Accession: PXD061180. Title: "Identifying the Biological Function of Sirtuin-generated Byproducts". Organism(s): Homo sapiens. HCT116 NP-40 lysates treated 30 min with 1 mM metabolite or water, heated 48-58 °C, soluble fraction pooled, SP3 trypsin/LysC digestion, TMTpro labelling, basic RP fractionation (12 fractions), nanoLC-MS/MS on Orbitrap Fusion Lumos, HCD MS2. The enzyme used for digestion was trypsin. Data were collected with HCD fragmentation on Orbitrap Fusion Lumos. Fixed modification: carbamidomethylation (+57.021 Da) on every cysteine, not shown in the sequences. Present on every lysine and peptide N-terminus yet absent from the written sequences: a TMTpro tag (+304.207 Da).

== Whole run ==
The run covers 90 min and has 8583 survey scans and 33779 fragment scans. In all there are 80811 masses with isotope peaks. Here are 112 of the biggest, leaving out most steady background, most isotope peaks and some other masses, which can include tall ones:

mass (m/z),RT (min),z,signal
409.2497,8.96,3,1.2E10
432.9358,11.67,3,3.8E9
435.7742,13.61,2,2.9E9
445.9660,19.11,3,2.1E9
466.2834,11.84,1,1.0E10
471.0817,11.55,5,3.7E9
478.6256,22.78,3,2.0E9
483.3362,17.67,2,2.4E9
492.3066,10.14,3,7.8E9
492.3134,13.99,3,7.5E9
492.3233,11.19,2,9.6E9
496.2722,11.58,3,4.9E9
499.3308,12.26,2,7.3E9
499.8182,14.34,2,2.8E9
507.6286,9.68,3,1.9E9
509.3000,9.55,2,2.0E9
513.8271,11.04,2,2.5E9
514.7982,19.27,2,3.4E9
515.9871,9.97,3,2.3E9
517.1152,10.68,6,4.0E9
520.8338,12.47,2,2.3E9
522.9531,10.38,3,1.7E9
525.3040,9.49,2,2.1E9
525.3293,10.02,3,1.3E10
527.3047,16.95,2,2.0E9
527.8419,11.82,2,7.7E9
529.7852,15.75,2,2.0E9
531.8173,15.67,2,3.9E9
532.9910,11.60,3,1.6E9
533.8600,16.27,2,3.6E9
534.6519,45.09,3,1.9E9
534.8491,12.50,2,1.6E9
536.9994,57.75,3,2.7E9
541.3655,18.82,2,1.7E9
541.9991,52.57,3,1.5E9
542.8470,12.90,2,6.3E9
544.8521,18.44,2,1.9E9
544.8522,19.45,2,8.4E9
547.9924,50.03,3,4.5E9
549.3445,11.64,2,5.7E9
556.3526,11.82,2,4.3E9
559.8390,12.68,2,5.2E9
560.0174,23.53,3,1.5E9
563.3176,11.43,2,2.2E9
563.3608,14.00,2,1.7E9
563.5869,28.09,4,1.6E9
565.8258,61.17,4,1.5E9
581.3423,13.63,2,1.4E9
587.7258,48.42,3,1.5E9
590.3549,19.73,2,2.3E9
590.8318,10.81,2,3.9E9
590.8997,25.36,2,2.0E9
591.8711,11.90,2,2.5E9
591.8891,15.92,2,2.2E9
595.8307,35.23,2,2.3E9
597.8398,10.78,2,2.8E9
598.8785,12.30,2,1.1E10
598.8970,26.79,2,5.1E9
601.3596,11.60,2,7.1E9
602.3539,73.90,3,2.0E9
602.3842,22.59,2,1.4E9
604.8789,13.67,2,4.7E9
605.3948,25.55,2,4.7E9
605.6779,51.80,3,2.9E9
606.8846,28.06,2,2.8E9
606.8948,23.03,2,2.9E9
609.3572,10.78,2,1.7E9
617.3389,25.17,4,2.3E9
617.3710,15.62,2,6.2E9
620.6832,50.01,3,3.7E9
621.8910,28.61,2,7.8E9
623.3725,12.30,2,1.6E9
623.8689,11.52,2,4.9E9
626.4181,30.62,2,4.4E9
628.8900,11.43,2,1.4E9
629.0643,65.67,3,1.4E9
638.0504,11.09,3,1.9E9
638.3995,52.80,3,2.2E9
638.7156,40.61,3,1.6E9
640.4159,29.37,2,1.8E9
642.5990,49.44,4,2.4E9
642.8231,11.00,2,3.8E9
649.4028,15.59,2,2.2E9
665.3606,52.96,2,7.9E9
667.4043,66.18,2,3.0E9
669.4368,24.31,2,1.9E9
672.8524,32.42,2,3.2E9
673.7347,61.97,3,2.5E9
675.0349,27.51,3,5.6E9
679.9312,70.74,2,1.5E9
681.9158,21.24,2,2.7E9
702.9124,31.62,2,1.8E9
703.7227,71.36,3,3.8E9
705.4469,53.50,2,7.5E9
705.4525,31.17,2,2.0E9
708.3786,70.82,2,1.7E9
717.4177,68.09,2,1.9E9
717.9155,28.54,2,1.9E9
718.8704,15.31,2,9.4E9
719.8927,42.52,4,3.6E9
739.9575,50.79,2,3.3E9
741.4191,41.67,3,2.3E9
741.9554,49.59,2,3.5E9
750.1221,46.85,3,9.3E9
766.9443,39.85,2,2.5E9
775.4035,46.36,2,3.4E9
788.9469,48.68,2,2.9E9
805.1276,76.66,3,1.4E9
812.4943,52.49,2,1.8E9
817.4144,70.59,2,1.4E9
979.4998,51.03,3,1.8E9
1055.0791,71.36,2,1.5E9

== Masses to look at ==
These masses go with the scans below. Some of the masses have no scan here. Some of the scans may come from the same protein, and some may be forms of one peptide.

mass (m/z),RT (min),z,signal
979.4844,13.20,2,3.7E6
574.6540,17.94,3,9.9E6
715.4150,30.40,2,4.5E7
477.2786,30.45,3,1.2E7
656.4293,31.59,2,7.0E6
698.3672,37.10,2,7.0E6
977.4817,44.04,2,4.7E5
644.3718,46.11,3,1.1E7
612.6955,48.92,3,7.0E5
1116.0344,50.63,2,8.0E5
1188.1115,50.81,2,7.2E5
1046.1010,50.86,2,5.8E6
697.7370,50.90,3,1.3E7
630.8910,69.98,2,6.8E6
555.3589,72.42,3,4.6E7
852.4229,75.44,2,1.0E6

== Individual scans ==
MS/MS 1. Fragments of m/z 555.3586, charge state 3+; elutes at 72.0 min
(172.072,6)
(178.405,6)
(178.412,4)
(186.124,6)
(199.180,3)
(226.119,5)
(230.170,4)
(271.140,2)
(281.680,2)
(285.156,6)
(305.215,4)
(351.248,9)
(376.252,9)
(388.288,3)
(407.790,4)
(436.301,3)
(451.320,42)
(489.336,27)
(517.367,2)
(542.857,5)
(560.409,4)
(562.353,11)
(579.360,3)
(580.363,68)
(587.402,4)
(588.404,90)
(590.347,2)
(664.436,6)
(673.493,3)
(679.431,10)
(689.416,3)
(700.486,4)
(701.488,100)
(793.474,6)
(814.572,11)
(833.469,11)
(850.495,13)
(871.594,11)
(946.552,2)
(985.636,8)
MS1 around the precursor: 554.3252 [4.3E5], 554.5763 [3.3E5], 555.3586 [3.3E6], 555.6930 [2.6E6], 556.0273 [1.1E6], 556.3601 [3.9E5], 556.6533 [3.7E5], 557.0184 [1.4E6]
Rank 1: ALVLIGNVEK (very strong)
From: Long-chain-fatty-acid--CoA ligase 5 (ACSL5, Q9ULC5)
Fragment ions: {"172.072": "internal GN", "271.140": "internal GNV", "281.680": "y(2)-H2O++", "285.156": "internal IGN", "305.215": "whole tag", "376.252": "b(1)", "451.320": "y(1)", "489.336": "b(2)", "560.409": "a(3)", "562.353": "y(2)-H2O", "579.360": "y(8)-H2O++", "580.363": "y(2)", "588.404": "b(3)", "673.493": "a(4)", "679.431": "y(3)", "701.488": "b(4)", "793.474": "y(4)", "814.572": "b(5)", "833.469": "y(5)-NH3", "850.495": "y(5)", "871.594": "b(6)", "946.552": "y(6)-NH3", "985.636": "b(7)"}

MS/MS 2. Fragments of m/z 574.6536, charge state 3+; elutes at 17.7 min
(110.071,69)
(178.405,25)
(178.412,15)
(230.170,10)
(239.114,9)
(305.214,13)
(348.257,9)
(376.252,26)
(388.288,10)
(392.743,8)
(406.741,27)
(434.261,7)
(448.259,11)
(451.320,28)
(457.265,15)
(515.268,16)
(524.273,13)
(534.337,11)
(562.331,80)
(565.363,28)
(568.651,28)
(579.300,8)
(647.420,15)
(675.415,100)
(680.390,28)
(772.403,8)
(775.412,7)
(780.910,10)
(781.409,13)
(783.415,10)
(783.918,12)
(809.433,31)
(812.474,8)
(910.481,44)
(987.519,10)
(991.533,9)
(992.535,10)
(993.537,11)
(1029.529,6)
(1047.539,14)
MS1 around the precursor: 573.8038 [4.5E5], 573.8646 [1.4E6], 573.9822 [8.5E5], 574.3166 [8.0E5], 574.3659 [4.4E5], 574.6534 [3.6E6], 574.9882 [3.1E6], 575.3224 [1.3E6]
Rank 1: AWIHTEDNK (very strong)
From: Nuclear transcription factor Y subunit gamma (NFYC, Q13952)
Fragment ions: {"110.071": "imm. H", "239.114": "internal HT", "305.214": "whole tag", "348.257": "a(1)", "376.252": "b(1)", "406.741": "b(4)++", "448.259": "b(5)-H2O++", "451.320": "y(1)", "457.265": "b(5)++", "515.268": "y(6)-H2O++", "524.273": "y(6)++", "534.337": "a(2)", "562.331": "b(2)", "565.363": "y(2)", "568.651": "precursor-H2O+++", "579.300": "b(7)++", "647.420": "a(3)", "675.415": "b(3)", "680.390": "y(3)", "809.433": "y(4)", "812.474": "b(4)", "910.481": "y(5)", "1029.529": "y(6)-H2O", "1047.539": "y(6)"}

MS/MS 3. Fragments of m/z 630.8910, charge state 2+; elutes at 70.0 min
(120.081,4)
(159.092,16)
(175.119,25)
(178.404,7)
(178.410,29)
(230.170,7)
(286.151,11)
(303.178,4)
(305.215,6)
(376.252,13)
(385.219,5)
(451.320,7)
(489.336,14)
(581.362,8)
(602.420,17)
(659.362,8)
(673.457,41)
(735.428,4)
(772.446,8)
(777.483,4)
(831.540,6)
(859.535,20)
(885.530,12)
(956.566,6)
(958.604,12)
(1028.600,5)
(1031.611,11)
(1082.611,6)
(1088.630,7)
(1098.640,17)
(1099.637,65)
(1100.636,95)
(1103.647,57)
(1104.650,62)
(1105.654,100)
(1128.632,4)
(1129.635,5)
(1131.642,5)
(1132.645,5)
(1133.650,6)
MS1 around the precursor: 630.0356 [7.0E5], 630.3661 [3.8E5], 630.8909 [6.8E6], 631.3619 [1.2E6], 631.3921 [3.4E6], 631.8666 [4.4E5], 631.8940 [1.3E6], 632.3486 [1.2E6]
Rank 1: ALLAWVQR (very strong)
From: Calmin (CLMN, Q96JQ2)
Fragment ions: {"159.092": "imm. W", "175.119": "y(1)", "286.151": "y(2)-NH3", "303.178": "y(2)", "305.215": "whole tag", "376.252": "b(1)", "385.219": "y(3)-NH3", "489.336": "b(2)", "602.420": "b(3)", "659.362": "y(5)", "673.457": "b(4)", "772.446": "y(6)", "831.540": "a(5)", "859.535": "b(5)", "885.530": "y(7)", "958.604": "b(6)"}

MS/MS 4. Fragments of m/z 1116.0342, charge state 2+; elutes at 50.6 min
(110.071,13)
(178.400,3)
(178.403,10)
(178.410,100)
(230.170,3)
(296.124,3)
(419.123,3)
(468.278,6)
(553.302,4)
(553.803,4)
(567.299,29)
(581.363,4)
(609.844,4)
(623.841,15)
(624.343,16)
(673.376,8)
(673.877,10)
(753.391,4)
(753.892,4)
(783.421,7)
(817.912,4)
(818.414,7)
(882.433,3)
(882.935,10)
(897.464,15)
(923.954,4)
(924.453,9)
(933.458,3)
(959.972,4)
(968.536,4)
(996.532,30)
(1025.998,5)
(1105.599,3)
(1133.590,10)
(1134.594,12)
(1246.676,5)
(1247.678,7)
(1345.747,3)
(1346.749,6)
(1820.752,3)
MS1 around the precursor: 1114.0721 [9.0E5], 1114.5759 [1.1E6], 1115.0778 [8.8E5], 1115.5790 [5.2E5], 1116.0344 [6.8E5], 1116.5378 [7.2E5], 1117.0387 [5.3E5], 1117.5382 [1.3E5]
Rank 1: YLSDNVHLVCEETANY (very strong)
From: Hsp90 co-chaperone Cdc37 (CDC37, Q16543)
Fragment ions: {"110.071": "imm. H", "296.124": "y(2)", "419.123": "internal CEE", "468.278": "b(1)", "581.363": "b(2)", "623.841": "b(8)++", "624.343": "b(8)++ isotope", "673.376": "b(9)++", "673.877": "b(9)++ isotope", "753.391": "b(10)++", "753.892": "b(10)++ isotope", "783.421": "b(4)", "817.912": "b(11)++", "818.414": "b(11)++ isotope", "882.433": "b(12)++", "897.464": "b(5)", "923.954": "b(13)-H2O++", "968.536": "a(6)", "996.532": "b(6)", "1105.599": "a(7)", "1133.590": "b(7)", "1134.594": "b(7) isotope", "1246.676": "b(8)", "1247.678": "b(8) isotope", "1345.747": "b(9)"}

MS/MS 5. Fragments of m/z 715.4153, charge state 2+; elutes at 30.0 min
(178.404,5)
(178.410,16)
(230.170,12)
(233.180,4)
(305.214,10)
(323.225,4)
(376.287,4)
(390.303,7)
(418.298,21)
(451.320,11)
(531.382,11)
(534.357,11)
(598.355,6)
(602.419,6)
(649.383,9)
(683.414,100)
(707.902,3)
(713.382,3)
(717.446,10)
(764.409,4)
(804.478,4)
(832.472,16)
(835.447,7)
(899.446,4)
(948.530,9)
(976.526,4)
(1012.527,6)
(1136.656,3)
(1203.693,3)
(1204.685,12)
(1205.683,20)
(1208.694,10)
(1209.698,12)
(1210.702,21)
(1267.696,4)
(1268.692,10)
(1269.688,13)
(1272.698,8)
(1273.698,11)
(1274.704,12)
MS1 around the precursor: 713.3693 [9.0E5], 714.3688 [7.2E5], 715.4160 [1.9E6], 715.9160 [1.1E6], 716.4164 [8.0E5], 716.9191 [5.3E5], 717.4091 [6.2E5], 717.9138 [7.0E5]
Rank 1: LLADDM[+15.9949]K (very strong)
From: Long-chain-fatty-acid--CoA ligase 5 (ACSL5, Q9ULC5)
Fragment ions: {"305.214": "whole tag", "390.303": "a(1)", "418.298": "b(1)", "451.320": "y(1)", "531.382": "b(2)", "534.357": "y(2)-CH4SO", "598.355": "y(2)", "602.419": "b(3)", "649.383": "y(3)-CH4SO", "683.414": "precursor-CH4SO++", "713.382": "y(3)", "717.446": "b(4)", "764.409": "y(4)-CH4SO", "804.478": "a(5)", "832.472": "b(5)", "835.447": "y(5)-CH4SO", "899.446": "y(5)", "948.530": "y(6)-CH4SO", "1012.527": "y(6)"}

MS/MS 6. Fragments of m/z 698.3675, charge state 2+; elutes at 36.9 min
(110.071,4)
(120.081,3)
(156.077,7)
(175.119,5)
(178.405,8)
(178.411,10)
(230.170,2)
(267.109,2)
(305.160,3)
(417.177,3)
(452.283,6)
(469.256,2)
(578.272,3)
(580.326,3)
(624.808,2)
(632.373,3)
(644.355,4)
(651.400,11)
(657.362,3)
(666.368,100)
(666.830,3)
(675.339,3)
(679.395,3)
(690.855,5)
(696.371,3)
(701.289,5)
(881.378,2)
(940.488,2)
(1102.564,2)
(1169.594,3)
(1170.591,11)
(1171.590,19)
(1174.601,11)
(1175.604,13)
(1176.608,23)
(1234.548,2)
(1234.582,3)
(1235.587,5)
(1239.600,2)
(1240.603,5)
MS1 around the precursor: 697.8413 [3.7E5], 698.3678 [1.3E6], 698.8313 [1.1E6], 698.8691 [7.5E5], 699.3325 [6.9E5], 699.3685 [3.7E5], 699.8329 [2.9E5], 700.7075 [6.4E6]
Rank 1: STSVM[+15.9949]TFFR (moderate)
From: Long-chain-fatty-acid--CoA ligase 5 (ACSL5, Q9ULC5), if the peptide is right
Fragment ions: {"120.081": "imm. F", "175.119": "y(1)", "305.160": "y(2)-NH3", "469.256": "y(3)", "580.326": "b(3)", "651.400": "a(4)", "666.368": "precursor-CH4SO++", "679.395": "b(4)", "940.488": "y(8)-CH4SO"}

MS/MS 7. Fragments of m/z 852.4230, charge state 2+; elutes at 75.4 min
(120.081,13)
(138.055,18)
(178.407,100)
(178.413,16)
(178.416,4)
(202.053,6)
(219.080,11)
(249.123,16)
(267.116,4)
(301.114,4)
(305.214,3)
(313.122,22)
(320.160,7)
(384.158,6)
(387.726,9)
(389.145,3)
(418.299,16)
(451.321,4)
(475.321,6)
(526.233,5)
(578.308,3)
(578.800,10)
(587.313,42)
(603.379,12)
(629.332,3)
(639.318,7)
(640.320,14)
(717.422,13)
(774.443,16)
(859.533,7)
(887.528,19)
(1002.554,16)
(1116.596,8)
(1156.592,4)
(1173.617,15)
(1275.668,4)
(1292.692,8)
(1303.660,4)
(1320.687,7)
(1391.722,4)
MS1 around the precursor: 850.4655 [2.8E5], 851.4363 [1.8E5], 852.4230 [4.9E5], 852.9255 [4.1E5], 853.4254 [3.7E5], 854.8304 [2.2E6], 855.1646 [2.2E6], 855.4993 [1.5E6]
Rank 1: LGQNGLDNGFAM[+15.9949]F (very strong)
From: Peroxisomal acyl-coenzyme A oxidase 3 (ACOX3, O15254)
Fragment ions: {"120.081": "imm. F", "249.123": "y(2)-CH4SO", "305.214": "whole tag", "313.122": "y(2)", "320.160": "y(3)-CH4SO", "384.158": "y(3)", "418.299": "b(1)", "475.321": "b(2)", "603.379": "b(3)", "717.422": "b(4)", "774.443": "b(5)", "859.533": "a(6)", "887.528": "b(6)", "1002.554": "b(7)", "1116.596": "b(8)", "1156.592": "b(9)-NH3", "1173.617": "b(9)", "1292.692": "a(10)", "1303.660": "b(10)-NH3", "1320.687": "b(10)", "1391.722": "b(11)"}

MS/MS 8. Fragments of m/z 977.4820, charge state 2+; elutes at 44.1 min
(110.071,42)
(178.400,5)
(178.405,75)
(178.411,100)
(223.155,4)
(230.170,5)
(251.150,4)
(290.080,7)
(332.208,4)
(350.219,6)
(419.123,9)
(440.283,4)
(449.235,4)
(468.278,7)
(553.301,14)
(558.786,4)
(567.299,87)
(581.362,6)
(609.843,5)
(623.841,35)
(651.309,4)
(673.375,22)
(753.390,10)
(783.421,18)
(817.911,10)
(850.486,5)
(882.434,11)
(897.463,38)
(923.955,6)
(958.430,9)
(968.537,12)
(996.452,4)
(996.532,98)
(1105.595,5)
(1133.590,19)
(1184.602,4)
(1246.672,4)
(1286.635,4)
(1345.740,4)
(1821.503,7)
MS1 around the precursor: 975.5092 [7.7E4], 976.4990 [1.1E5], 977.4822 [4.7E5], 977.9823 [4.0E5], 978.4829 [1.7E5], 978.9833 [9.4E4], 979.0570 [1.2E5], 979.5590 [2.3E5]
Compared with scan 4, this peptide measures about 277.10 Da lighter. Recurring here: scan 4's b(7), b(8), b(8)++, b(9), b(9)++, b(10)++, b(11)++ and b(12)++.
Rank 1: YLSDNVHLVCEETA (very strong)
From: Hsp90 co-chaperone Cdc37 (CDC37, Q16543)
Fragment ions: {"110.071": "imm. H", "223.155": "internal HL-CO", "251.150": "internal HL", "290.080": "internal CE", "350.219": "internal VHL", "419.123": "internal CEE", "440.283": "a(1)", "468.278": "b(1)", "558.786": "b(7)-NH3++", "567.299": "b(7)++", "581.362": "b(2)", "623.841": "b(8)++", "673.375": "b(9)++", "753.390": "b(10)++", "783.421": "b(4)", "817.911": "b(11)++", "882.434": "b(12)++", "897.463": "b(5)", "923.955": "b(13)-H2O++", "958.430": "y(8)", "968.537": "a(6)", "996.532": "b(6)", "1105.595": "a(7)", "1133.590": "b(7)", "1246.672": "b(8)", "1345.740": "b(9)"}

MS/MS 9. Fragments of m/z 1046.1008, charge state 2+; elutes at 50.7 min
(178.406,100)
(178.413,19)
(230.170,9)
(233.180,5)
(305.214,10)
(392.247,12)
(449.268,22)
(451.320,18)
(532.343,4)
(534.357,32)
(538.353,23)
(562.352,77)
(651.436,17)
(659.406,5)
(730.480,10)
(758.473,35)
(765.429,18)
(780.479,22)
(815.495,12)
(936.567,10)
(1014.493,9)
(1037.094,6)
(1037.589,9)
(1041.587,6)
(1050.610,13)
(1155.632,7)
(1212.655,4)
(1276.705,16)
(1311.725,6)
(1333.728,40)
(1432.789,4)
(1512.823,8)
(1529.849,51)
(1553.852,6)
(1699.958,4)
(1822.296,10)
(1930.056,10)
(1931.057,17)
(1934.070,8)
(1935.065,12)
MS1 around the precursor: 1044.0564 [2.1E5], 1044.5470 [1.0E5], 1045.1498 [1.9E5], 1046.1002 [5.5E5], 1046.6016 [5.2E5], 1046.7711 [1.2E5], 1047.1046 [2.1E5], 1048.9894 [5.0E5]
Rank 1: SGLPVGPENGVELSK (very strong)
From: Signal recognition particle receptor subunit alpha (SRPRA, P08240)
Fragment ions: {"305.214": "whole tag", "392.247": "b(1)", "449.268": "b(2)", "451.320": "y(1)", "534.357": "a(3)", "538.353": "y(2)", "562.352": "b(3)", "651.436": "y(3)", "659.406": "b(4)", "730.480": "a(5)", "758.473": "b(5)", "765.429": "y(12)++", "780.479": "y(4)", "815.495": "b(6)", "936.567": "y(6)", "1037.094": "precursor-H2O++", "1037.589": "precursor-NH3++", "1041.587": "b(8)", "1050.610": "y(7)", "1155.632": "b(9)", "1212.655": "b(10)", "1276.705": "y(9)", "1311.725": "b(11)", "1333.728": "y(10)", "1432.789": "y(11)", "1512.823": "y(12)-NH3", "1529.849": "y(12)", "1553.852": "b(13)", "1699.958": "y(14)"}

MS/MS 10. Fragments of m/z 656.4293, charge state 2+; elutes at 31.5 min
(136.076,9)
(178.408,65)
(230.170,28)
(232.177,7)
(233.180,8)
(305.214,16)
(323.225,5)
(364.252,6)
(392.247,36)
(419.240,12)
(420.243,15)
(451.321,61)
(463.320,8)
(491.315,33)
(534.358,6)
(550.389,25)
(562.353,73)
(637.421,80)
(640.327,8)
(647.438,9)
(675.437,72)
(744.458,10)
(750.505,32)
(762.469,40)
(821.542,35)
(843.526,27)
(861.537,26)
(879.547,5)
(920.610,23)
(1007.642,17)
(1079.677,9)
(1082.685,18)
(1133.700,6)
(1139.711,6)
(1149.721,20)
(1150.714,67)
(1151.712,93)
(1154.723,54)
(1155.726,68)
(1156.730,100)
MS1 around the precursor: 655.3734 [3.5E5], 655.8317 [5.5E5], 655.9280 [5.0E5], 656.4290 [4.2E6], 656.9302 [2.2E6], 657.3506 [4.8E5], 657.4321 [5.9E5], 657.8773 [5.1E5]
Rank 1: SVAISVK (very strong)
From: Calmin (CLMN, Q96JQ2)
Fragment ions: {"305.214": "whole tag", "364.252": "a(1)", "392.247": "b(1)", "451.321": "y(1)", "463.320": "a(2)", "491.315": "b(2)", "534.358": "a(3)", "550.389": "y(2)", "562.353": "b(3)", "637.421": "y(3)", "647.438": "a(4)", "675.437": "b(4)", "744.458": "b(5)-H2O", "750.505": "y(4)", "762.469": "b(5)", "821.542": "y(5)", "843.526": "b(6)-H2O", "861.537": "b(6)", "920.610": "y(6)"}

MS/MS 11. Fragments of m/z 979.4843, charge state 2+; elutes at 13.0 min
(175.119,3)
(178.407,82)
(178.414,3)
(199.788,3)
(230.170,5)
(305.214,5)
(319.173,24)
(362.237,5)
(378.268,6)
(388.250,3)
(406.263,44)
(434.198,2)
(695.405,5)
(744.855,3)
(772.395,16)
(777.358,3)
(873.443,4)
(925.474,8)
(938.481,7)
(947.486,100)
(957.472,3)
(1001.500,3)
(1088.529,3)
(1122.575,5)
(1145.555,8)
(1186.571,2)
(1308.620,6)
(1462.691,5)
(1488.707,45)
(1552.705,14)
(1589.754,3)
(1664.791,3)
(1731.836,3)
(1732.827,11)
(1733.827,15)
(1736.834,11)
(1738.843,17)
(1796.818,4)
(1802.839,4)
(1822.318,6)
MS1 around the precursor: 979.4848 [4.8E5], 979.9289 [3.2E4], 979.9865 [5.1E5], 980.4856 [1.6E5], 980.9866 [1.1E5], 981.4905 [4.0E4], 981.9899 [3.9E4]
Rank 1: TPM[+15.9949]YGSQTPLQDGSR (very strong)
From: Transcription elongation factor SPT5 (SUPT5H, O00267)
Fragment ions: {"175.119": "y(1)", "305.214": "whole tag", "319.173": "y(3)", "378.268": "a(1)", "406.263": "b(1)", "434.198": "y(4)", "772.395": "y(7)", "873.443": "y(8)", "947.486": "precursor-CH4SO++", "957.472": "b(6)", "1001.500": "y(9)", "1088.529": "y(10)", "1122.575": "b(8)-CH4SO", "1145.555": "y(11)", "1186.571": "b(8)", "1308.620": "y(12)", "1488.707": "y(14)-CH4SO", "1552.705": "y(14)"}

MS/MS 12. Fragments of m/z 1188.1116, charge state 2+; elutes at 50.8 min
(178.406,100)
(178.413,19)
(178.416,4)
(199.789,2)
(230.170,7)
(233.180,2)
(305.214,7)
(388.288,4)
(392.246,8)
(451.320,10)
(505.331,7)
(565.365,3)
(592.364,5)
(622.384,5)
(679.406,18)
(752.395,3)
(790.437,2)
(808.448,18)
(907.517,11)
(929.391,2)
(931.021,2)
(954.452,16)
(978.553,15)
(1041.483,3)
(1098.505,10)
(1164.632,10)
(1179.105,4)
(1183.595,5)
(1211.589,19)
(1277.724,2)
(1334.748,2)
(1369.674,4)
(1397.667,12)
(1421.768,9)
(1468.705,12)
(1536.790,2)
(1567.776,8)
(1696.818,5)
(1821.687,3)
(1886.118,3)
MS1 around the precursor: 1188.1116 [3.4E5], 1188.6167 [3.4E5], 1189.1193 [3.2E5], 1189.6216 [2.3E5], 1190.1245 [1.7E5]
Rank 1: SLSCSDSGLWAVEGGNK (very strong)
From: Prenylcysteine oxidase 1 (PCYOX1, Q9UHG3)
Fragment ions: {"305.214": "whole tag", "392.246": "b(1)", "451.320": "y(1)", "505.331": "b(2)", "565.365": "y(2)", "592.364": "b(3)", "622.384": "y(3)", "679.406": "y(4)", "752.395": "b(4)", "790.437": "y(5)-H2O", "808.448": "y(5)", "907.517": "y(6)", "954.452": "b(6)", "978.553": "y(7)", "1041.483": "b(7)", "1098.505": "b(8)", "1164.632": "y(8)", "1179.105": "precursor-H2O++", "1183.595": "a(9)", "1211.589": "b(9)", "1277.724": "y(9)", "1334.748": "y(10)", "1369.674": "a(10)", "1397.667": "b(10)", "1421.768": "y(11)", "1468.705": "b(11)", "1536.790": "y(12)", "1567.776": "b(12)", "1696.818": "b(13)"}

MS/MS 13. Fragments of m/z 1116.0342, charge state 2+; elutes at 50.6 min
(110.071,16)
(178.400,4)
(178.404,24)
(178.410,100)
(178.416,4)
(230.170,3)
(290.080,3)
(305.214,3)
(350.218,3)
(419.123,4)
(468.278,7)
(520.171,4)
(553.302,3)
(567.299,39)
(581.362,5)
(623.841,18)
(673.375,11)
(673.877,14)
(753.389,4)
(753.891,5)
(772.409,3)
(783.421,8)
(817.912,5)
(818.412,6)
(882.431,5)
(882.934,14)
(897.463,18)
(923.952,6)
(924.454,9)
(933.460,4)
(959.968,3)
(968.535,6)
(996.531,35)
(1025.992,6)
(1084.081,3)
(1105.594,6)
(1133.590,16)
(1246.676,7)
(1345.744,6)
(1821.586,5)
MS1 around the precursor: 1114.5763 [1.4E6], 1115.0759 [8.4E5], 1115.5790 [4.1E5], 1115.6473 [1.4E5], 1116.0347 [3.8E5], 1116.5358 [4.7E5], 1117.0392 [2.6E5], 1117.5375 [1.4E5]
The same precursor as scan 4 and at about the same time. The peaks in common include that scan's b(7), b(8), b(8)++, b(9), b(9)++, b(10)++, b(11)++ and b(12)++.
Rank 1: YLSDNVHLVCEETANY (very strong)
From: Hsp90 co-chaperone Cdc37 (CDC37, Q16543)
Fragment ions: {"110.071": "imm. H", "290.080": "internal CE", "305.214": "whole tag", "350.218": "internal VHL", "419.123": "internal CEE", "468.278": "b(1)", "520.171": "internal CEET", "581.362": "b(2)", "623.841": "b(8)++", "673.375": "b(9)++", "673.877": "b(9)++ isotope", "753.389": "b(10)++", "753.891": "b(10)++ isotope", "783.421": "b(4)", "817.912": "b(11)++", "818.412": "b(11)++ isotope", "882.431": "b(12)++", "897.463": "b(5)", "923.952": "b(13)-H2O++", "924.454": "b(13)-H2O++ isotope", "959.968": "b(14)-NH3++", "968.535": "a(6)", "996.531": "b(6)", "1105.594": "a(7)", "1133.590": "b(7)", "1246.676": "b(8)", "1345.744": "b(9)"}

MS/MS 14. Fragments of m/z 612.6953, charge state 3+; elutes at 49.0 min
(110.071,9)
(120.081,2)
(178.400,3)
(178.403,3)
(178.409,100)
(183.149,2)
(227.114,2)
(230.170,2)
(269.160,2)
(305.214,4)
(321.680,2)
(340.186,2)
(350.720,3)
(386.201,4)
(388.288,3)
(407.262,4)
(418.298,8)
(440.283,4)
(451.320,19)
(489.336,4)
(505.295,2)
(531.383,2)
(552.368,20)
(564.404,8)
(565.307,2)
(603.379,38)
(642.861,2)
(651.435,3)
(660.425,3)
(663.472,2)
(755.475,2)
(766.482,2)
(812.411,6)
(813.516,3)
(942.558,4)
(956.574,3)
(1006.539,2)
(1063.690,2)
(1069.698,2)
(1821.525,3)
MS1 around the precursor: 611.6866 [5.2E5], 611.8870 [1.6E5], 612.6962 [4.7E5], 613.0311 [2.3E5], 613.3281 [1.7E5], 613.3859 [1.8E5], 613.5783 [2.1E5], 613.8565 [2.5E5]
Rank 1: IANPLEENVTK (very strong)
From: Calmin (CLMN, Q96JQ2)
Fragment ions: {"305.214": "whole tag", "340.186": "internal PLE", "418.298": "b(1)", "451.320": "y(1)", "489.336": "b(2)", "552.368": "y(2)", "603.379": "b(3)", "651.435": "y(3)", "813.516": "b(5)", "942.558": "b(6)", "1006.539": "y(6)-NH3"}

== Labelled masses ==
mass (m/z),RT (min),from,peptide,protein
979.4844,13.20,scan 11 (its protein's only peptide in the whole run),TPM[+15.9949]YGSQTPLQDGSR,SUPT5H (rests on one peptide)
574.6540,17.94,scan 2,AWIHTEDNK,NFYC
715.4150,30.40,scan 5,LLADDM[+15.9949]K,ACSL5
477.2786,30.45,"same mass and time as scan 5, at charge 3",LLADDM[+15.9949]K,ACSL5
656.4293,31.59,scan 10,SVAISVK,CLMN
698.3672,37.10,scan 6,STSVM[+15.9949]TFFR (uncertain),"ACSL5, if the peptide is right"
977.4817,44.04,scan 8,YLSDNVHLVCEETA,CDC37
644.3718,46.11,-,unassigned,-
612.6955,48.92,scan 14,IANPLEENVTK,CLMN
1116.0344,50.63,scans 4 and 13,YLSDNVHLVCEETANY,CDC37
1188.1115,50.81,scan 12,SLSCSDSGLWAVEGGNK,PCYOX1
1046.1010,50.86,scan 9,SGLPVGPENGVELSK,SRPRA
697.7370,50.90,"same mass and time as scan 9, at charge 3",SGLPVGPENGVELSK,SRPRA
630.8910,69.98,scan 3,ALLAWVQR,CLMN
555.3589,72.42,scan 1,ALVLIGNVEK,ACSL5
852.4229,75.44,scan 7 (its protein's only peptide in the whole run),LGQNGLDNGFAM[+15.9949]F,ACOX3 (rests on one peptide)

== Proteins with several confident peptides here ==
- Scans 1 and 5: 2 peptides of Long-chain-fatty-acid--CoA ligase 5 (ACSL5, Q9ULC5). These scans cover residues 191-200 and 335-341 of its 683 residues. Scan 6 may belong here too.
- Scans 3, 10 and 14: 3 peptides of Calmin (CLMN, Q96JQ2). These scans cover residues 178-184, 192-199 and 847-857 of its 1002 residues.
- Scans 4, 8 and 13: 2 peptides of Hsp90 co-chaperone Cdc37 (CDC37, Q16543). These scans cover residues 174-189 of its 378 residues.